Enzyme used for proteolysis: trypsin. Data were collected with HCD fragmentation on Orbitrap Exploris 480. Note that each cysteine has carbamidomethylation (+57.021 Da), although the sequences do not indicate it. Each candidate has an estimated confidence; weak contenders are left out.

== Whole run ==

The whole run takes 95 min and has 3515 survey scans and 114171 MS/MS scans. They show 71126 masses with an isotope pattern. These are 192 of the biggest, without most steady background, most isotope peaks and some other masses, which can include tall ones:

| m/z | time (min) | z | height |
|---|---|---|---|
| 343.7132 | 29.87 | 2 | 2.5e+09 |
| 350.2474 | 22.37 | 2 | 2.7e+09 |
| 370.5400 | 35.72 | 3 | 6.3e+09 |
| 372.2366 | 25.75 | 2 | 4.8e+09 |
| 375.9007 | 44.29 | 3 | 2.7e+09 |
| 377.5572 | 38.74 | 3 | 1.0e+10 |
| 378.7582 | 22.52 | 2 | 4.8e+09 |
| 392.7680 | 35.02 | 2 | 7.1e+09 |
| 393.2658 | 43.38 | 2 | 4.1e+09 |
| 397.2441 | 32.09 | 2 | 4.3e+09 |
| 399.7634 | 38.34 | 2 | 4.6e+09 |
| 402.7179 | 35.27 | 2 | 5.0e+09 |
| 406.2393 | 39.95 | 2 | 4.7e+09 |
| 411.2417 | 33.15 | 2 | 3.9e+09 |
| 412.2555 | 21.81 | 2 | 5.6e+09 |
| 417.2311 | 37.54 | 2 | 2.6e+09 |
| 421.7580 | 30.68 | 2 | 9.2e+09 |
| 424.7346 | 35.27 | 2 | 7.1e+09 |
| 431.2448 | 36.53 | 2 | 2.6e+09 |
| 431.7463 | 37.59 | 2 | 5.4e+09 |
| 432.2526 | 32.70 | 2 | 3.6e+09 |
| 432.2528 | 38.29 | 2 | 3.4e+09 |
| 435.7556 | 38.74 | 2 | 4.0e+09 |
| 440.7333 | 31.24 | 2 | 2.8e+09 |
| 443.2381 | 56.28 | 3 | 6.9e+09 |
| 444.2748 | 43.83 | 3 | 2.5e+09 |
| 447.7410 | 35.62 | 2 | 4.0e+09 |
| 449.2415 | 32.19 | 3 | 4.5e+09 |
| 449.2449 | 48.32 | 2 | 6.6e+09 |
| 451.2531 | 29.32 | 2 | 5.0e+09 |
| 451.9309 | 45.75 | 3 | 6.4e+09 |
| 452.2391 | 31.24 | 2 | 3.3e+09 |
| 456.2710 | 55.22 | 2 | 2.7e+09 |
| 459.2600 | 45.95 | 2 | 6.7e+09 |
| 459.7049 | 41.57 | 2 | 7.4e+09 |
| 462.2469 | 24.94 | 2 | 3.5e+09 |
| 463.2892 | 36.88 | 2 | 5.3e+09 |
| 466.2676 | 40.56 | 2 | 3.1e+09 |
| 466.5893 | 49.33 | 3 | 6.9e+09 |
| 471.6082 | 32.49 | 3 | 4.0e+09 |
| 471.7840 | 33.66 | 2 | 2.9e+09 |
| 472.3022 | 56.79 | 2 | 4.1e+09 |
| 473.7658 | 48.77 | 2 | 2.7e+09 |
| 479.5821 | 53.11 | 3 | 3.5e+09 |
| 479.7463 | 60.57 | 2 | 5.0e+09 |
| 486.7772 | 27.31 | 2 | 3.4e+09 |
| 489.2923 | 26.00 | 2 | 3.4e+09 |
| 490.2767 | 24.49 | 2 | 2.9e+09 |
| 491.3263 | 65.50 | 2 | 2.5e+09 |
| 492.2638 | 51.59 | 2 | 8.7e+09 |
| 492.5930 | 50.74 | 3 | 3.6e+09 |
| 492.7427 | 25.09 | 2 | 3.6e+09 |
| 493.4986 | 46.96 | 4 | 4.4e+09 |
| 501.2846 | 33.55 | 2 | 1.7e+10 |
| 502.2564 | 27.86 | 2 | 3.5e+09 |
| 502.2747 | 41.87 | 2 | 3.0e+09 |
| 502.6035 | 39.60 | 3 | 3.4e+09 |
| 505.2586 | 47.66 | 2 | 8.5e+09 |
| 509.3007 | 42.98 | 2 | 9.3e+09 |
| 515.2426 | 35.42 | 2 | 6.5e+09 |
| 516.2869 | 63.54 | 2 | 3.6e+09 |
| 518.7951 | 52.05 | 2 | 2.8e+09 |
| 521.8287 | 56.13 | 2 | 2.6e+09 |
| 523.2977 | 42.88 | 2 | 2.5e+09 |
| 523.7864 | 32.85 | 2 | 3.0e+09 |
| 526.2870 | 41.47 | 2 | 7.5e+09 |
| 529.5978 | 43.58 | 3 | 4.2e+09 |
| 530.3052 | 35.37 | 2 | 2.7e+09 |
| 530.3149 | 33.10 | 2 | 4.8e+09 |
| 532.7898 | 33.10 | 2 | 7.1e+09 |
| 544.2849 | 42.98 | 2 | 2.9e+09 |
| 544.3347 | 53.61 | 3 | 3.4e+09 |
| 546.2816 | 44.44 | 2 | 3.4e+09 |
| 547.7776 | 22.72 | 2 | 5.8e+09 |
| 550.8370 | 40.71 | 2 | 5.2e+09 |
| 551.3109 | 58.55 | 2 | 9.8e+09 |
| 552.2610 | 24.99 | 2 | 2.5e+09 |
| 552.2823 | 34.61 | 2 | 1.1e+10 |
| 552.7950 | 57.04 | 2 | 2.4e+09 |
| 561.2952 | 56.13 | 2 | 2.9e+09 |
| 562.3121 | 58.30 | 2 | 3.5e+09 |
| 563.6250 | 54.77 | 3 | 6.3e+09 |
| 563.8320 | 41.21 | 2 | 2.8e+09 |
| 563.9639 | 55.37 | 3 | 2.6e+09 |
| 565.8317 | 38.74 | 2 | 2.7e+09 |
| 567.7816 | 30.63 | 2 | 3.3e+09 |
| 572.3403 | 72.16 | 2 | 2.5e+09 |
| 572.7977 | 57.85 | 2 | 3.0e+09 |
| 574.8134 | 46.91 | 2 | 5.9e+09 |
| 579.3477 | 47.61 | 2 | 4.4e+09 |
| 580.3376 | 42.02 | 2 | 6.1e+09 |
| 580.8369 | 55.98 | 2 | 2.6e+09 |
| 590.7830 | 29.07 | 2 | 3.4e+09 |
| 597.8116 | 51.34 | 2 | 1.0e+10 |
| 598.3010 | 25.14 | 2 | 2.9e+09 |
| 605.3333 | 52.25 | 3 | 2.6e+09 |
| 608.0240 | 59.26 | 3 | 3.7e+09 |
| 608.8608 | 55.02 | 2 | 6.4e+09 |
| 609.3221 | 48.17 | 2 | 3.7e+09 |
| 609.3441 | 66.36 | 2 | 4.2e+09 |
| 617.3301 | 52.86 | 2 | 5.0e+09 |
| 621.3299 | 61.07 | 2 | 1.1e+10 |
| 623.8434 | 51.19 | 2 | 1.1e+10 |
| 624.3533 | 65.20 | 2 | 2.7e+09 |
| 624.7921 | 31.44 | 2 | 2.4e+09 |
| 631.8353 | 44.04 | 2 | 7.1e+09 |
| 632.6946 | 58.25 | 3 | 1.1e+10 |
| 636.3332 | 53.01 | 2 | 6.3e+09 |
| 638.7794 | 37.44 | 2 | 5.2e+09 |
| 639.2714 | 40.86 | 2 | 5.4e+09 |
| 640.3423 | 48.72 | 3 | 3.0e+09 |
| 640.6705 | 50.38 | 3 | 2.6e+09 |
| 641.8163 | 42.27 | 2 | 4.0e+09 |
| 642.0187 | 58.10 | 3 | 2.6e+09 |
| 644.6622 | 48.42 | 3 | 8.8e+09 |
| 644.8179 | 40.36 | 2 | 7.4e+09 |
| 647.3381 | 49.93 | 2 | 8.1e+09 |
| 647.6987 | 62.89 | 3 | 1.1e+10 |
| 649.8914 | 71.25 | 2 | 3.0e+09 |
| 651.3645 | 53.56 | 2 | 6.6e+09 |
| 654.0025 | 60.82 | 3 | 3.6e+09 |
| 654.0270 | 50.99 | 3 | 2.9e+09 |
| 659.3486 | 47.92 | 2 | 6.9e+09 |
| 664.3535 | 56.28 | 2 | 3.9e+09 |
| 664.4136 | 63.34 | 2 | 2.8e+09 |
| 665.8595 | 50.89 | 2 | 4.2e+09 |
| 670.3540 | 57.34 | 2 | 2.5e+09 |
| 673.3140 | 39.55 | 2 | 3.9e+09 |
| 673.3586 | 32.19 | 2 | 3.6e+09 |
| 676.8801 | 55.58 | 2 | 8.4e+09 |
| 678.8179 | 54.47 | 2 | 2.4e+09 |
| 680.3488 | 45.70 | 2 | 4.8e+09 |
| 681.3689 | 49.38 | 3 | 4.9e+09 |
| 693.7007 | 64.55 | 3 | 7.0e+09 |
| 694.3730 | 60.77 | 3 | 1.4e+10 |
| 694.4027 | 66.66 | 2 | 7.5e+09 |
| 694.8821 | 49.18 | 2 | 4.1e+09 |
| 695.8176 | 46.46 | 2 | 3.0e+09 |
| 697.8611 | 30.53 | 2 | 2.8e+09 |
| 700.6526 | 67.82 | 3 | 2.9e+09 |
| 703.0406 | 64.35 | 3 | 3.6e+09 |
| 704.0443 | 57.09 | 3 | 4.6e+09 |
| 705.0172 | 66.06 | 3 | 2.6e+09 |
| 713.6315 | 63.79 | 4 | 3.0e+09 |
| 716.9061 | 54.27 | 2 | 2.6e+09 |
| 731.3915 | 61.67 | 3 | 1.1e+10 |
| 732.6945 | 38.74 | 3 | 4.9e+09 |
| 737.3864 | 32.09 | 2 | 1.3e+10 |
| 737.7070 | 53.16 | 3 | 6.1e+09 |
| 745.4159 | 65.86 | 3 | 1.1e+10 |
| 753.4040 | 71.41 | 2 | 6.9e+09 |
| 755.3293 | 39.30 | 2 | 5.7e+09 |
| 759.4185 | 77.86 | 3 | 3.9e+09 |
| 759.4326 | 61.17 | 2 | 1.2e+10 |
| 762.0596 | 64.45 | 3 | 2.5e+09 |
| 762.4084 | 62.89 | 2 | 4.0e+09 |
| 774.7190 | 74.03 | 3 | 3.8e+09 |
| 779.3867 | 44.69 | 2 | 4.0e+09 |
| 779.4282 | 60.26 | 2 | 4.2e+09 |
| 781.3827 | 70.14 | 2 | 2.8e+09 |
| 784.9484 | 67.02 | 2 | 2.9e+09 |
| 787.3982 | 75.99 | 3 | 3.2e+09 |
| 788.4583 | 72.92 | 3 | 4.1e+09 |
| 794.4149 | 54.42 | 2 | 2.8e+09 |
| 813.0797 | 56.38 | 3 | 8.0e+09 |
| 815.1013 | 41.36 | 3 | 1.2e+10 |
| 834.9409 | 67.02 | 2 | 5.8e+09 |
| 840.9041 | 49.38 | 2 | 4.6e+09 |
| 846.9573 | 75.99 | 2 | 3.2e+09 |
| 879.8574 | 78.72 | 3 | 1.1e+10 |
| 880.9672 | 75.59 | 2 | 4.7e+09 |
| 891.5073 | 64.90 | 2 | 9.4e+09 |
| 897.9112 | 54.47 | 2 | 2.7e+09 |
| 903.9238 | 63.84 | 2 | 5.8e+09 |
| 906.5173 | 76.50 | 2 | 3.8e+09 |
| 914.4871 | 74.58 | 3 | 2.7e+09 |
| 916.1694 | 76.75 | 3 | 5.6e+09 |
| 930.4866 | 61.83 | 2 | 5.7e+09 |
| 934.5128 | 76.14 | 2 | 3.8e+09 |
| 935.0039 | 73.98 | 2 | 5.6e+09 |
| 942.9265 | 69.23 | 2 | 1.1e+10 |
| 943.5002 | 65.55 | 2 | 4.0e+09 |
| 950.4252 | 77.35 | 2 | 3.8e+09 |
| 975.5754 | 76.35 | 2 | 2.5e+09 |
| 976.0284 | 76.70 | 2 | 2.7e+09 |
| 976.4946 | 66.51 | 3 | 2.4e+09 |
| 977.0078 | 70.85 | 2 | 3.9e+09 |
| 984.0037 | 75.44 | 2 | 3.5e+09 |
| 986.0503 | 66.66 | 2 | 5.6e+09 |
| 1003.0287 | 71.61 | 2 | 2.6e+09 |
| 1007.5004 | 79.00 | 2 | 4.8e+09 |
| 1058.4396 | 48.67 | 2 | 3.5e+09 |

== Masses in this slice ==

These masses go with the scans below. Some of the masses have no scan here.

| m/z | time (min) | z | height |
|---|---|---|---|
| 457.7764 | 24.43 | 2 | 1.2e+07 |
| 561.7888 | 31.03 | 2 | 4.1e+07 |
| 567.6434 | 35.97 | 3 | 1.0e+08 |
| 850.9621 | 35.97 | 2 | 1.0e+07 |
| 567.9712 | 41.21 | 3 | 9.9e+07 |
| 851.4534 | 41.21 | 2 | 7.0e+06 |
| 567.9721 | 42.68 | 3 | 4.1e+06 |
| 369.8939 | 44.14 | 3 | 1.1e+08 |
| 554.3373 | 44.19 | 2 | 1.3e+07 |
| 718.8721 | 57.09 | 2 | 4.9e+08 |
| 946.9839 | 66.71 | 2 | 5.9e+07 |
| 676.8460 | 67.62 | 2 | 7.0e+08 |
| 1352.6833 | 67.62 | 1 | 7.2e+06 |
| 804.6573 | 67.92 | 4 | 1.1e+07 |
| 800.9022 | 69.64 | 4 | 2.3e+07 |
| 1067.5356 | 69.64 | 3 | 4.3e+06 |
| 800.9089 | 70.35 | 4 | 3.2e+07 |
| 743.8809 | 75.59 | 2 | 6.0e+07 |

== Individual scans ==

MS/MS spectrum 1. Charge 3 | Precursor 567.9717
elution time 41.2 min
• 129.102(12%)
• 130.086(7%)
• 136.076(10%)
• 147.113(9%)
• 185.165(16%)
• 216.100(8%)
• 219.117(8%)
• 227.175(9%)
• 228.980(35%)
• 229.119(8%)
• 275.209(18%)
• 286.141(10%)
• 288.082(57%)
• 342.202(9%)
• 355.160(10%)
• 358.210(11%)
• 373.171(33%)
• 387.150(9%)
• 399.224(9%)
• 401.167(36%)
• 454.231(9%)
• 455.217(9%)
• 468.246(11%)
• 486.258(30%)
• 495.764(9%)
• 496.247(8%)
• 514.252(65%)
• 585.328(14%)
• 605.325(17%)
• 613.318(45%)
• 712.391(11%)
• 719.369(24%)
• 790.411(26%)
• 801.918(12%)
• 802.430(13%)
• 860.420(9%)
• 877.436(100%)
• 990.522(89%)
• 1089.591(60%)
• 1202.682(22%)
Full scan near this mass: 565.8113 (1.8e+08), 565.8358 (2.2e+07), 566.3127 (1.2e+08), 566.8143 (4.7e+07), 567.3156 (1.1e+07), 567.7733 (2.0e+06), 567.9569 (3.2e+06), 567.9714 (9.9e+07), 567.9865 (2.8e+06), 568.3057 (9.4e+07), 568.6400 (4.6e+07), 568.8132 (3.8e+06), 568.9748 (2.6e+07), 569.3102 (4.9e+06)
Identified fragments: [(129.102, "y1-H2O"), (130.086, "y1-NH3"), (147.113, "y1"), (216.100, "internal SQ"), (227.175, "internal LL"), (229.119, "internal DL"), (275.209, "y2"), (286.141, "internal GDL"), (288.082, "internal N[Deamidated]GD"), (342.202, "internal DLL"), (387.150, "b4"), (399.224, "internal GDLL"), (401.167, "internal N[Deamidated]GDL"), (495.764, "y9^2"), (585.328, "a6"), (605.325, "y5"), (613.318, "b6"), (712.391, "b7"), (719.369, "y6"), (790.411, "y7"), (801.918, "y15^2"), (860.420, "y8-NH3"), (877.436, "y8"), (990.522, "y9"), (1089.591, "y10"), (1202.682, "y11")]
Candidate: VN[Deamidated]GDLLVISANSQDKK
P(correct): 98%

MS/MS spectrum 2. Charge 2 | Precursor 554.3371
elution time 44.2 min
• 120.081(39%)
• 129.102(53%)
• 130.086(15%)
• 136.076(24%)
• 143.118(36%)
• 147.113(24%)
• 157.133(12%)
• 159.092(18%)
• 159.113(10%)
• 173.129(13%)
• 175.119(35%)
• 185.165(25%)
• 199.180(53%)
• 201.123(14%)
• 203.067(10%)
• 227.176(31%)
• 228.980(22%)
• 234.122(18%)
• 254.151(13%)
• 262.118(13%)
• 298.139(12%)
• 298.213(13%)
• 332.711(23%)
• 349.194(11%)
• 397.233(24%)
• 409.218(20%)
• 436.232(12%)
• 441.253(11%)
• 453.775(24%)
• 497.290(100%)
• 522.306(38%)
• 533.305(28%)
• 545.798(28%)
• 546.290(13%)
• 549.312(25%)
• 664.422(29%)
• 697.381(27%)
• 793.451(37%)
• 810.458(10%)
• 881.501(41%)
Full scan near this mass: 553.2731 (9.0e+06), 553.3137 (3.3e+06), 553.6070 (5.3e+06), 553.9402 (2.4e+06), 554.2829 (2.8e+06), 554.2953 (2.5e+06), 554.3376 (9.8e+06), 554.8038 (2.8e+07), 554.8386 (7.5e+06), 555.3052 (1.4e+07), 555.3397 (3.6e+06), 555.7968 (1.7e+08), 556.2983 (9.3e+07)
Identified fragments: [(129.102, "y1-H2O"), (130.086, "y1-NH3"), (147.113, "y1"), (159.092, "W immonium"), (199.180, "a2"), (227.176, "b2"), (298.213, "b3"), (349.194, "y5^2"), (436.232, "internal AIHN"), (441.253, "y7^2"), (697.381, "y5"), (810.458, "y6"), (881.501, "y7")]
Candidate: LLAIHNLWK
P(correct): 99%

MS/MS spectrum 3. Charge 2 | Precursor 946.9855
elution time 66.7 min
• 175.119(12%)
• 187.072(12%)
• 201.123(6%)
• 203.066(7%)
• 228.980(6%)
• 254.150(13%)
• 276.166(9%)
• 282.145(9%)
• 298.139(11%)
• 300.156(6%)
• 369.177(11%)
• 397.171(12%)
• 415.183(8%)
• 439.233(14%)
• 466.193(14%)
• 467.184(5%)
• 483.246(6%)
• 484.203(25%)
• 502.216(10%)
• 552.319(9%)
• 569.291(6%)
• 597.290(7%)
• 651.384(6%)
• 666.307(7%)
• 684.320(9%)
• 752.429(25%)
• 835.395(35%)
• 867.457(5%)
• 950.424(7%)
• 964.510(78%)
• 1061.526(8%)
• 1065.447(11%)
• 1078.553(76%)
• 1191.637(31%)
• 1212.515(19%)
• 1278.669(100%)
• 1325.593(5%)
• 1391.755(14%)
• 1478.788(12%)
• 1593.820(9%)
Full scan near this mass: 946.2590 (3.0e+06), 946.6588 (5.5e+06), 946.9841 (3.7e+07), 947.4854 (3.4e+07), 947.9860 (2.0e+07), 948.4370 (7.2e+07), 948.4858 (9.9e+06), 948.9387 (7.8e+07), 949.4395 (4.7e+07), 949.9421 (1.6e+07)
Identified fragments: none made
Candidate: none found

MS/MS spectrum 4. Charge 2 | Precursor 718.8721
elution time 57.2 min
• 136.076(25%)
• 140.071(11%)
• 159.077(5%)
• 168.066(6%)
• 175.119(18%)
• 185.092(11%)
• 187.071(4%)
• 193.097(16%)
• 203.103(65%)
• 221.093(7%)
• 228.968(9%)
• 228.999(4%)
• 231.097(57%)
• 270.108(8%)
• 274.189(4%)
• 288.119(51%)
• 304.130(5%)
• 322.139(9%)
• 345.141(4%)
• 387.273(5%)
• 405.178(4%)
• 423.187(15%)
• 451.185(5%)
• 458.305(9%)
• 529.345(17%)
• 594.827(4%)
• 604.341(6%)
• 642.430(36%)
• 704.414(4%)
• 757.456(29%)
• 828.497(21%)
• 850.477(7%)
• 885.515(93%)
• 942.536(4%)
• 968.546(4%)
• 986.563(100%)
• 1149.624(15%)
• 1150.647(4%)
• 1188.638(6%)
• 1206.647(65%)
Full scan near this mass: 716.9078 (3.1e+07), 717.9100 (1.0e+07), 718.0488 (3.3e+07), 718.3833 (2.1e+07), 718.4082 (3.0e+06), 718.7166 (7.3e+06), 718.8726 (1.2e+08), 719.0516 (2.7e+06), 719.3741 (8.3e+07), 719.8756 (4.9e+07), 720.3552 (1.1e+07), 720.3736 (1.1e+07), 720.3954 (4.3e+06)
Identified fragments: [(136.076, "Y immonium"), (159.077, "internal TG"), (175.119, "y1"), (187.071, "internal EG"), (193.097, "internal GY-CO"), (203.103, "a2"), (221.093, "internal GY"), (231.097, "b2"), (270.108, "b3-H2O"), (274.189, "y2"), (288.119, "b3"), (304.130, "internal GYT-H2O"), (322.139, "internal GYT"), (345.141, "internal TGAD"), (387.273, "y3"), (423.187, "a4"), (451.185, "b4"), (458.305, "y4"), (529.345, "y5"), (594.827, "y12-H2O^2"), (642.430, "y6"), (757.456, "y7"), (828.497, "y8"), (885.515, "y9"), (968.546, "y10-H2O"), (986.563, "y10"), (1149.624, "y11"), (1188.638, "y12-H2O"), (1206.647, "y12")]
Candidate: TEGYTGADLAALVR
P(correct): 99%

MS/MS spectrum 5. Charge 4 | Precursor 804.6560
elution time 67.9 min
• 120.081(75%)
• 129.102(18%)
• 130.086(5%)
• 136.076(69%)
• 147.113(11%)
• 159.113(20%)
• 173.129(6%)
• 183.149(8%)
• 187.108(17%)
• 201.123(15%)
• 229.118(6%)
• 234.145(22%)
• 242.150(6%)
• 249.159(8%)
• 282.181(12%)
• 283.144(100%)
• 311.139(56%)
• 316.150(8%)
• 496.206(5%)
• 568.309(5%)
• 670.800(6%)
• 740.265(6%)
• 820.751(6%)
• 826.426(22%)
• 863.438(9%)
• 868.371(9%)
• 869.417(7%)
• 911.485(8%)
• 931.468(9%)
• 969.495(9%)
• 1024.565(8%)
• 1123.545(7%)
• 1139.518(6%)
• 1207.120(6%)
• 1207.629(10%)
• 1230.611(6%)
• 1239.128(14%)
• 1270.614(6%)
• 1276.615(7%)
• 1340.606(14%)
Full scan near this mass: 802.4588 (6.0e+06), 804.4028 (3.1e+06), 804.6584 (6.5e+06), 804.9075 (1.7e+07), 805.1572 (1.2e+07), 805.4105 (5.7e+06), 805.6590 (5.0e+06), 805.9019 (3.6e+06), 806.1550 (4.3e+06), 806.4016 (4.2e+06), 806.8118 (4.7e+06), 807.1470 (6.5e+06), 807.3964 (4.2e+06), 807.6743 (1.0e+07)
Identified fragments: [(120.081, "F immonium"), (129.102, "y1-H2O"), (130.086, "y1-NH3"), (136.076, "Y immonium"), (147.113, "y1"), (159.113, "internal SV-CO"), (173.129, "internal IS-CO"), (187.108, "internal SV"), (201.123, "internal IS"), (229.118, "internal VE"), (234.145, "y2"), (283.144, "a2"), (311.139, "b2"), (316.150, "internal SVE"), (496.206, "y4"), (568.309, "internal PLNDK"), (670.800, "y12^2"), (740.265, "y6"), (826.426, "y22^3"), (868.371, "y7"), (931.468, "y25^3"), (1139.518, "y10"), (1207.120, "y22-CH4SO^2"), (1207.629, "y22-CH4SO^2+i"), (1230.611, "y22-NH3^2"), (1239.128, "y22^2"), (1340.606, "y12")]
Candidate: FYISVEPLNDKTIELISNGTIKEDM[Oxidation]DSK
P(correct): 90%

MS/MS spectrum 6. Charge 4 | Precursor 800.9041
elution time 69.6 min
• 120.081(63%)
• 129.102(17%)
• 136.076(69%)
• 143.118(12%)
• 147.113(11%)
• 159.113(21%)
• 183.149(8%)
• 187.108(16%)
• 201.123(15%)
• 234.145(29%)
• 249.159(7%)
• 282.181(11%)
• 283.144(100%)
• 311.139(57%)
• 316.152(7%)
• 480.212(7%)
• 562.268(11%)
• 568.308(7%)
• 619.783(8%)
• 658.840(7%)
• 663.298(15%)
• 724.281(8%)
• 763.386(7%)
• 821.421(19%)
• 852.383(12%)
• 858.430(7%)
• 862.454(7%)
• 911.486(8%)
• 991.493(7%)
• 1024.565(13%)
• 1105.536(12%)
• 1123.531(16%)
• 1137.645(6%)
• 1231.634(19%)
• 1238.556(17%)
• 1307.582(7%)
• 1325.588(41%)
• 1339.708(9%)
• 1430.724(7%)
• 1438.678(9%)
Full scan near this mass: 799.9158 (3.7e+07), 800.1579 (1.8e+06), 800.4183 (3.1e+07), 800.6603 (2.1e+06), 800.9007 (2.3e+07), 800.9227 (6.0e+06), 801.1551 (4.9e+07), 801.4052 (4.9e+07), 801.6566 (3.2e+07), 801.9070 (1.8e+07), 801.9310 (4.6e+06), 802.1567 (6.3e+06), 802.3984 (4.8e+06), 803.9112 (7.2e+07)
Against scan 5, the neutral mass is about 15.01 Da lighter. Shared peaks include that scan's b2, y1 and y2. Moved by the same mass, divided by the ion's charge: that scan's y12 to 1325.588, y12^2 to 663.298, y22^3 to 821.421.
Identified fragments: [(120.081, "F immonium"), (129.102, "y1-H2O"), (136.076, "Y immonium"), (147.113, "y1"), (159.113, "internal SV-CO"), (187.108, "internal SV"), (201.123, "internal IS"), (234.145, "y2"), (283.144, "a2"), (311.139, "b2"), (316.152, "internal SVE"), (480.212, "y4"), (562.268, "y10^2"), (568.308, "internal PLNDK"), (619.783, "y11^2"), (663.298, "y12^2"), (724.281, "y6"), (821.421, "y22^3"), (852.383, "y7"), (1123.531, "y10"), (1238.556, "y11"), (1307.582, "y12-H2O"), (1325.588, "y12"), (1438.678, "y13")]
Candidate: FYISVEPLNDKTIELISN[Deamidated]GTIKEDMDSK
P(correct): 90%

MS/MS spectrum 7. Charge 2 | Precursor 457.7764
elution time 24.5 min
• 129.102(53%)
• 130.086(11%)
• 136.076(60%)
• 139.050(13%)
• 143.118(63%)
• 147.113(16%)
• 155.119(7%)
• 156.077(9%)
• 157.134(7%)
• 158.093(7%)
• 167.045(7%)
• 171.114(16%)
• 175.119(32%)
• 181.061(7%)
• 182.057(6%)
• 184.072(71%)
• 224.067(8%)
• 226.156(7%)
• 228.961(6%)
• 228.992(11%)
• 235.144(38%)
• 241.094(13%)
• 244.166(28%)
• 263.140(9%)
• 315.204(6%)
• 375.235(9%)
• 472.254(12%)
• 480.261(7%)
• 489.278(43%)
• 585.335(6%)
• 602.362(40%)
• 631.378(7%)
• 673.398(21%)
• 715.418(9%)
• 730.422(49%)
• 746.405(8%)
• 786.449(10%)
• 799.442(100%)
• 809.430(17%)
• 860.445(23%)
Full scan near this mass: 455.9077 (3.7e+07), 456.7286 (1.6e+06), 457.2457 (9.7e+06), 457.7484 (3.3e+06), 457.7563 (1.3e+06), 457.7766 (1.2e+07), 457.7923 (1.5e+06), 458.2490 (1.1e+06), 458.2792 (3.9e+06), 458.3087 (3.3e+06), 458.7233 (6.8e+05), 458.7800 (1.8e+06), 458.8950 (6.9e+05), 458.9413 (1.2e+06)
Identified fragments: [(129.102, "y1-H2O"), (130.086, "y1-NH3"), (147.113, "y1"), (226.156, "y2-H2O"), (244.166, "y2"), (315.204, "y3"), (715.418, "y6"), (786.449, "y7")]
Candidate: KAWTLAPK
P(correct): 85%

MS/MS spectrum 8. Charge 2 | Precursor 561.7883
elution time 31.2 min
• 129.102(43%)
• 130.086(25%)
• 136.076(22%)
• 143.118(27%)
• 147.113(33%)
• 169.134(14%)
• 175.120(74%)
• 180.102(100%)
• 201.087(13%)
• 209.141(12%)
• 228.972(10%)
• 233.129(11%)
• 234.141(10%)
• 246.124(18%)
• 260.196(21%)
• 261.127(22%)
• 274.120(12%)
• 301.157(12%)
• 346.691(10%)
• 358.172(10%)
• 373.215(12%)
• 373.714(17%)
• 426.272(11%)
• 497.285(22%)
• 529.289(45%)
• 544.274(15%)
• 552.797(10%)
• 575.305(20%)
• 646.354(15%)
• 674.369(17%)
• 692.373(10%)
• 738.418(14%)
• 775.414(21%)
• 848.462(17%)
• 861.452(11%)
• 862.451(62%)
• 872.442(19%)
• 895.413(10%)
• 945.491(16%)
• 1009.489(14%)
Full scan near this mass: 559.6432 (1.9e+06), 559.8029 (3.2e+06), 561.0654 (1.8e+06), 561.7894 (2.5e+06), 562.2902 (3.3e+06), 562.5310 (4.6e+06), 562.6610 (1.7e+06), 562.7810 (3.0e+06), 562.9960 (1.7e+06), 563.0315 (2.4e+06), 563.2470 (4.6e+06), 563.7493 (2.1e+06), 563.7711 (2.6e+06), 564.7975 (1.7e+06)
Identified fragments: [(129.102, "y1-H2O"), (130.086, "y1-NH3"), (147.113, "y1"), (233.129, "a2"), (260.196, "y2"), (261.127, "b2"), (575.305, "y5"), (674.369, "y6"), (775.414, "y7"), (862.451, "y8"), (945.491, "y9-CH4SO"), (1009.489, "y9")]
Candidate: IM[Oxidation]STVADELK
P(correct): 99%

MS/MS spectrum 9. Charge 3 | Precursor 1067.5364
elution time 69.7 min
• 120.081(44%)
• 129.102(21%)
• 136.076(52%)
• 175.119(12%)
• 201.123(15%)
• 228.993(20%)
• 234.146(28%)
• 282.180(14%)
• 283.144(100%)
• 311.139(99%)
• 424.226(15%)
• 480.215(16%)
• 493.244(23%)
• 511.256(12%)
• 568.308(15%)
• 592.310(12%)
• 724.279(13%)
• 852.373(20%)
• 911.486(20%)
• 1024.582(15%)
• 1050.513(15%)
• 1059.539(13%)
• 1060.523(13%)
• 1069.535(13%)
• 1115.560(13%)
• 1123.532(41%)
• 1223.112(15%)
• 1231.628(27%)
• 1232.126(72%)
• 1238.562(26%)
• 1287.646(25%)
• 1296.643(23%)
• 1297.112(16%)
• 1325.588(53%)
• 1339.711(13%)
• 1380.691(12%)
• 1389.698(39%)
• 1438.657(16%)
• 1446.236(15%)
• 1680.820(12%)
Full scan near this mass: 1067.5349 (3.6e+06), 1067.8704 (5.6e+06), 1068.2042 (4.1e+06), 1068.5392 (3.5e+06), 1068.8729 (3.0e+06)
Same neutral mass as scan 6, at another charge and at about the same time. Recurring here: that scan's y2, y4, y6, y7, y10, y11, y12 and y13.
Identified fragments: [(120.081, "F immonium"), (129.102, "y1-H2O"), (136.076, "Y immonium"), (201.123, "internal IS"), (234.146, "y2"), (283.144, "a2"), (311.139, "b2"), (424.226, "b3"), (480.215, "y4"), (493.244, "b4-H2O"), (511.256, "b4"), (568.308, "internal PLNDK"), (592.310, "b5-H2O"), (724.279, "y6"), (852.373, "y7"), (1059.539, "b19-NH3^2"), (1060.523, "y19-H2O^2"), (1069.535, "y19^2"), (1123.532, "y10"), (1223.112, "y22-NH3^2"), (1231.628, "y22^2"), (1232.126, "y22^2+i"), (1238.562, "y11"), (1287.646, "y23-NH3^2"), (1325.588, "y12"), (1380.691, "y25-NH3^2"), (1389.698, "b12-H2O"), (1438.657, "y13"), (1680.820, "y15")]
Candidate: FYISVEPLNDKTIELISN[Deamidated]GTIKEDMDSK
P(correct): 99%

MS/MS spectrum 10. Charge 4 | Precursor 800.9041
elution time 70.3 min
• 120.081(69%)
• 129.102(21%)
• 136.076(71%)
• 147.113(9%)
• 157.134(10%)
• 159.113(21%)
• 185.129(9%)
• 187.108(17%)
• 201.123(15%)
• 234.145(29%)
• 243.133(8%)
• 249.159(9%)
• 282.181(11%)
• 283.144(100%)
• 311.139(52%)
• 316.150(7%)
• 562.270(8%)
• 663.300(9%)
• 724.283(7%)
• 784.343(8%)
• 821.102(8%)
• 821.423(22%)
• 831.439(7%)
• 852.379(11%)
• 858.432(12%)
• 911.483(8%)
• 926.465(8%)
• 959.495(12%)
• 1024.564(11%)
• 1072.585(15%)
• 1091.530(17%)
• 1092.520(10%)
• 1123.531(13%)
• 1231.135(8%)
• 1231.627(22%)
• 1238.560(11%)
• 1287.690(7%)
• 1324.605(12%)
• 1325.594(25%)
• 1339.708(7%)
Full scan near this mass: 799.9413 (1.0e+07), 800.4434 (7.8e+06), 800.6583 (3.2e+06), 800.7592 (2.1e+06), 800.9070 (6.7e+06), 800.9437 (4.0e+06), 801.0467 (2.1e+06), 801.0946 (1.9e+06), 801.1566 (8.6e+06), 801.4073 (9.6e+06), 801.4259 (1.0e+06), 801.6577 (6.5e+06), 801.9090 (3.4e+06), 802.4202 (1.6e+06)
Same precursor as scan 6. Shared peaks include scan 6's y6, y7, y10, y10^2, y11, y12, y12^2 and y22^3.
Identified fragments: [(120.081, "F immonium"), (129.102, "y1-H2O"), (136.076, "Y immonium"), (147.113, "y1"), (159.113, "internal SV-CO"), (187.108, "internal SV"), (201.123, "internal IS"), (234.145, "y2"), (243.133, "internal IE"), (283.144, "a2"), (311.139, "b2"), (316.150, "internal SVE"), (562.270, "y10^2"), (663.300, "y12^2"), (724.283, "y6"), (821.423, "y22^3"), (852.379, "y7"), (926.465, "y25^3"), (1123.531, "y10"), (1231.627, "y22^2"), (1238.560, "y11"), (1325.594, "y12")]
Candidate: FYISVEPLNDKTIELISN[Deamidated]GTIKEDMDSK
P(correct): 90%

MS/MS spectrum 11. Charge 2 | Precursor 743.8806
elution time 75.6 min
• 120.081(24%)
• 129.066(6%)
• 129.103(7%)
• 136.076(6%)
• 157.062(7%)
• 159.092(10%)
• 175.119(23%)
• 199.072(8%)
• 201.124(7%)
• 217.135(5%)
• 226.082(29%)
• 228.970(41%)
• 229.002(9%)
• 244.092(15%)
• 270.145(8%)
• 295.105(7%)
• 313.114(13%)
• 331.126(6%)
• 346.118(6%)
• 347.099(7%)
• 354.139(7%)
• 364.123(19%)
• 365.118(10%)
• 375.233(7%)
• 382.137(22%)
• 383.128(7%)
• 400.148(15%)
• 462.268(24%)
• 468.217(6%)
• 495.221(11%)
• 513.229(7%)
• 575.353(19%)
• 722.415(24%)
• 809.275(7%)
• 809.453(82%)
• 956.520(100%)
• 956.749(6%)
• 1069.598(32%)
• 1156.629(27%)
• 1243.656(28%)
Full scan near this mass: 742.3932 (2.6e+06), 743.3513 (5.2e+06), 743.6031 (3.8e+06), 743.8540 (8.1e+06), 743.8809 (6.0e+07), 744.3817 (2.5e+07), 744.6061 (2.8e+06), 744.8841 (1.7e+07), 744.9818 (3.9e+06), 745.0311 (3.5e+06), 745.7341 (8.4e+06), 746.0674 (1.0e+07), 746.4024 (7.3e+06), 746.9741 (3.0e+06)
Identified fragments: [(120.081, "F immonium"), (175.119, "y1"), (201.124, "internal SL"), (226.082, "b2-H2O"), (244.092, "b2"), (313.114, "b3-H2O"), (331.126, "b3"), (375.233, "y3"), (400.148, "b4-H2O"), (462.268, "y4"), (513.229, "b5-H2O"), (575.353, "y5"), (722.415, "y6"), (809.453, "y7"), (956.520, "y8"), (1069.598, "y9"), (1156.629, "y10"), (1243.656, "y11")]
Candidate: ENSSLFSFISSLR
P(correct): 99%

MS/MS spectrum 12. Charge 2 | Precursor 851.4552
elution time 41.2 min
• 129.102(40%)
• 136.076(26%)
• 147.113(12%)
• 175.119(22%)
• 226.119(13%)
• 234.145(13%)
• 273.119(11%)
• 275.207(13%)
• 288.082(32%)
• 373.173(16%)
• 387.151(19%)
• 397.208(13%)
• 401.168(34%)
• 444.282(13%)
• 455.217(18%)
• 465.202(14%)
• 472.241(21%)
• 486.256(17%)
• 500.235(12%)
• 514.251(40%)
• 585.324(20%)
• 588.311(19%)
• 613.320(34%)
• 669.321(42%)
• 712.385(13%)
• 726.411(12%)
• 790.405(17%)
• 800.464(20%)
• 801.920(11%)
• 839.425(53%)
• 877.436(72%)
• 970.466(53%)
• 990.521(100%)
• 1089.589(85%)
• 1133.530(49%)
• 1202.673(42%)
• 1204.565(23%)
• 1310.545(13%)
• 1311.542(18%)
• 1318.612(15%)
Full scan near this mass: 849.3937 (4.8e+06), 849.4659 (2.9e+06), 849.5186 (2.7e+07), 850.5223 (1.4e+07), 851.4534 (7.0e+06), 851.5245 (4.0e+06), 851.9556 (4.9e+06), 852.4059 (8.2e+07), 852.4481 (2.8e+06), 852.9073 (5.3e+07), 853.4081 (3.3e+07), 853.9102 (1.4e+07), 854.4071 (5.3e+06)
Same neutral mass as scan 1, at another charge and at about the same time. Shared peaks include scan 1's y1, y2, y7, y8, y9, y10, y11 and y15^2.
Identified fragments: [(129.102, "y1-H2O"), (147.113, "y1"), (273.119, "internal SAN"), (275.207, "y2"), (288.082, "internal N[Deamidated]GD"), (387.151, "b4"), (401.168, "internal N[Deamidated]GDL"), (472.241, "a5"), (500.235, "b5"), (585.324, "a6"), (613.320, "b6"), (712.385, "b7"), (790.405, "y7"), (801.920, "y15^2"), (877.436, "y8"), (990.521, "y9"), (1089.589, "y10"), (1202.673, "y11")]
Candidate: VN[Deamidated]GDLLVISANSQDKK
P(correct): 95%

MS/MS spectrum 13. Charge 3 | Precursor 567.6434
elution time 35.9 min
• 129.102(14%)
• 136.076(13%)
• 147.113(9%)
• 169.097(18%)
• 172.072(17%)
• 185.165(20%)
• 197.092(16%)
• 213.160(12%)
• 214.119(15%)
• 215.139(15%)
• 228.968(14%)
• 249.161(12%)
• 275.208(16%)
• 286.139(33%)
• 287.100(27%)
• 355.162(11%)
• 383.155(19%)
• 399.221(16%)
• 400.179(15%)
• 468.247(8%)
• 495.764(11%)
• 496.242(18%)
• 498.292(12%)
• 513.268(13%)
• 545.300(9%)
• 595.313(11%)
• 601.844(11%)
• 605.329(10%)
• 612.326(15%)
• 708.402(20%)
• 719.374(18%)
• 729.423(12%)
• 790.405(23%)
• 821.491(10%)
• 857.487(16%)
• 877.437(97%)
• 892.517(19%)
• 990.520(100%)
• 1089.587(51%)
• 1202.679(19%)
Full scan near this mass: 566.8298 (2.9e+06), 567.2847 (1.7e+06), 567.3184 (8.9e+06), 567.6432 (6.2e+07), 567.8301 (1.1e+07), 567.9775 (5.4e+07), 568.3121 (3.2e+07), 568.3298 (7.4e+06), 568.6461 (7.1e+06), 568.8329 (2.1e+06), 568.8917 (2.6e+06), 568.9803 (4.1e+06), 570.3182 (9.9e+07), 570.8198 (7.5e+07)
Against scan 1, the neutral mass is about 0.98 Da lighter. Shared peaks include that scan's y5, y6, y7, y8, y9, y9^2, y10 and y11. Shifted by that mass: that scan's b6 to 612.326.
Identified fragments: [(129.102, "y1-H2O"), (147.113, "y1"), (172.072, "internal NG"), (185.165, "internal LV-CO"), (197.092, "b2-NH3"), (213.160, "internal LV"), (214.119, "b2"), (275.208, "y2"), (286.139, "internal GDL"), (287.100, "internal NGD"), (399.221, "internal GDLL"), (495.764, "y9^2"), (545.300, "y10^2"), (595.313, "b6-NH3"), (601.844, "y11^2"), (605.329, "y5"), (612.326, "b6"), (719.374, "y6"), (790.405, "y7"), (877.437, "y8"), (990.520, "y9"), (1089.587, "y10"), (1202.679, "y11")]
Candidate: VNGDLLVISANSQDKK
P(correct): 99%

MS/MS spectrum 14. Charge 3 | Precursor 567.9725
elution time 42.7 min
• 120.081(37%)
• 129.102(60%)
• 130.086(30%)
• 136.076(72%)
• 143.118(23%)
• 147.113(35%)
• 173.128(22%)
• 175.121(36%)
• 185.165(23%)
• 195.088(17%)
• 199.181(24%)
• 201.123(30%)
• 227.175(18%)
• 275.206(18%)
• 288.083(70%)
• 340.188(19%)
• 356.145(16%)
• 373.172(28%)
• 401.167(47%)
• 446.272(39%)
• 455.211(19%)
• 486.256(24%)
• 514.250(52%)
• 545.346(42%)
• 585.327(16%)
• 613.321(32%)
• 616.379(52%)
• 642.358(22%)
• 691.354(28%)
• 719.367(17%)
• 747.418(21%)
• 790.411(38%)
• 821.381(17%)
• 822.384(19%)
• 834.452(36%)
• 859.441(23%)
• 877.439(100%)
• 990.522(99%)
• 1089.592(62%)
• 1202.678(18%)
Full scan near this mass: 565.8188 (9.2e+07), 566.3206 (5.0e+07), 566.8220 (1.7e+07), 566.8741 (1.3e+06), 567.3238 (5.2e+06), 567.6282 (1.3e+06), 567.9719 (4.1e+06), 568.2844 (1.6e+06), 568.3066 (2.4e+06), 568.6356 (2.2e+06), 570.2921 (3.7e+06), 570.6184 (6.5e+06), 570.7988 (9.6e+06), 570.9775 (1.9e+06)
The same neutral mass as scan 12, in a different charge state. The peaks in common include scan 12's b6, y1, y2, y7, y8, y9, y10 and y11.
Identified fragments: [(129.102, "y1-H2O"), (130.086, "y1-NH3"), (147.113, "y1"), (275.206, "y2"), (288.083, "internal N[Deamidated]GD"), (401.167, "internal N[Deamidated]GDL"), (585.327, "a6"), (613.321, "b6"), (719.367, "y6"), (790.411, "y7"), (877.439, "y8"), (990.522, "y9"), (1089.592, "y10"), (1202.678, "y11")]
Candidate: VN[Deamidated]GDLLVISANSQDKK
P(correct): 95%

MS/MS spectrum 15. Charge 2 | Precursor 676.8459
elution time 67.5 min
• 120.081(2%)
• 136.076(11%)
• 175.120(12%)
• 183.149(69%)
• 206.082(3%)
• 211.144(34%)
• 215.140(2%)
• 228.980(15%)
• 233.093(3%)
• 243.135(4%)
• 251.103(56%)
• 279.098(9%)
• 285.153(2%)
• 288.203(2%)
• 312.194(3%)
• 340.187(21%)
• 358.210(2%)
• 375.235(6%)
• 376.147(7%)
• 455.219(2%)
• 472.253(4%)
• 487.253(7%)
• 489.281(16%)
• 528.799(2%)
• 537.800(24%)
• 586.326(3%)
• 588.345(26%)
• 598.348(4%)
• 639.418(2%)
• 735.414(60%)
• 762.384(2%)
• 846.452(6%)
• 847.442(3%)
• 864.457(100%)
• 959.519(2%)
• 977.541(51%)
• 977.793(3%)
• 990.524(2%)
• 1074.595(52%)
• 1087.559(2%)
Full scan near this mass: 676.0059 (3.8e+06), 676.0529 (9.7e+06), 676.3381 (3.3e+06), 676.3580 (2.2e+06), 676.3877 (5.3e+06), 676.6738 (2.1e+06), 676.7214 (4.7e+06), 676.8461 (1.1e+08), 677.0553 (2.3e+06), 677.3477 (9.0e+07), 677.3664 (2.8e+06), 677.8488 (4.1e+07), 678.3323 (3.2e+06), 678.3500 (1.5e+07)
Identified fragments: [(120.081, "F immonium"), (136.076, "Y immonium"), (175.120, "y1"), (183.149, "internal PL-CO"), (211.144, "internal PL"), (215.140, "internal LE-CO"), (243.135, "internal LE"), (251.103, "a2"), (279.098, "b2"), (288.203, "y2"), (340.187, "internal PLE"), (358.210, "y3-NH3"), (375.235, "y3"), (376.147, "b3"), (472.253, "y4-NH3"), (487.253, "internal PLEF"), (489.281, "y4"), (528.799, "y9-H2O^2"), (537.800, "y9^2"), (586.326, "internal PLEFV"), (588.345, "y5"), (735.414, "y6"), (846.452, "y7-H2O"), (864.457, "y7"), (977.541, "y8"), (1074.595, "y9")]
Candidate: DYPLEFVNSIR
P(correct): 99%

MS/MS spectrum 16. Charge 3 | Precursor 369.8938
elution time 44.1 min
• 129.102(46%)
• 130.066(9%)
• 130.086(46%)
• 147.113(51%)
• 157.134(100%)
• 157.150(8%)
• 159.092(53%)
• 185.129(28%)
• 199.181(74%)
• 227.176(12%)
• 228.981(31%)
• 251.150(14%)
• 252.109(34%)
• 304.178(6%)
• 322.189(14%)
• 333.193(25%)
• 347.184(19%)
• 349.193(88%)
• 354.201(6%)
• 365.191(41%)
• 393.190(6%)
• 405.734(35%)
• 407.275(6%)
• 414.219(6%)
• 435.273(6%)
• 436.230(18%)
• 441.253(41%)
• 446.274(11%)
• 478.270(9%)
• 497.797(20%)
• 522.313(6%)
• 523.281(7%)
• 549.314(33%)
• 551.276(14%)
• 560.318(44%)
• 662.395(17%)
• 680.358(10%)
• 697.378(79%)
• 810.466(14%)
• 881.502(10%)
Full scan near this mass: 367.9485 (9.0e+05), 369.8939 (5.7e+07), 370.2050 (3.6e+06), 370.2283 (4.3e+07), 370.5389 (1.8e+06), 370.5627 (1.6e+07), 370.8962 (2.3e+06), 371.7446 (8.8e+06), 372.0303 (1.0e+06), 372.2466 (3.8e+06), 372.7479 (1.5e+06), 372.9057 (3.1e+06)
The same neutral mass as scan 2, at another charge and at about the same time. Shared peaks include scan 2's b2, y1, y5, y5^2, y6, y7 and y7^2.
Identified fragments: [(129.102, "y1-H2O"), (130.086, "y1-NH3"), (147.113, "y1"), (157.134, "internal LA-CO"), (159.092, "W immonium"), (185.129, "internal LA"), (199.181, "a2"), (227.176, "b2"), (251.150, "internal IH"), (252.109, "internal HN"), (322.189, "internal AIH"), (333.193, "y2"), (349.193, "y5^2"), (365.191, "internal IHN"), (405.734, "y6^2"), (435.273, "internal LAIH"), (436.230, "internal AIHN"), (441.253, "y7^2"), (446.274, "y3"), (497.797, "y8^2"), (551.276, "internal HNLW"), (560.318, "y4"), (662.395, "b6"), (680.358, "y5-NH3"), (697.378, "y5"), (810.466, "y6"), (881.502, "y7")]
Candidate: LLAIHNLWK
P(correct): 99%

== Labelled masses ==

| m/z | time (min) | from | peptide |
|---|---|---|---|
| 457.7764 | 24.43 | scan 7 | KAWTLAPK |
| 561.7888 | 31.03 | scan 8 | IM[Oxidation]STVADELK |
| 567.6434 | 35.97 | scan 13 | VNGDLLVISANSQDKK |
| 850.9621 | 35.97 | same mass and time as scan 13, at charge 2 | VNGDLLVISANSQDKK |
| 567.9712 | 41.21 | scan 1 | VN[Deamidated]GDLLVISANSQDKK |
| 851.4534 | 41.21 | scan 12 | VN[Deamidated]GDLLVISANSQDKK |
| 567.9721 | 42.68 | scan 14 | VN[Deamidated]GDLLVISANSQDKK |
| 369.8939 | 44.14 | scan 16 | LLAIHNLWK |
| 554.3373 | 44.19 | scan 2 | LLAIHNLWK |
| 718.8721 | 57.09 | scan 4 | TEGYTGADLAALVR |
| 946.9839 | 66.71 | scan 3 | unassigned |
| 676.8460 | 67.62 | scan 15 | DYPLEFVNSIR |
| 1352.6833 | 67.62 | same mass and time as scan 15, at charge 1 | DYPLEFVNSIR |
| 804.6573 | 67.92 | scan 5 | FYISVEPLNDKTIELISNGTIKEDM[Oxidation]DSK |
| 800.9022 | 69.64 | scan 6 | FYISVEPLNDKTIELISN[Deamidated]GTIKEDMDSK |
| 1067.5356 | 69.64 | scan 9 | FYISVEPLNDKTIELISN[Deamidated]GTIKEDMDSK |
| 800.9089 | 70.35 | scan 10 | FYISVEPLNDKTIELISN[Deamidated]GTIKEDMDSK |
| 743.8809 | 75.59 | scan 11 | ENSSLFSFISSLR |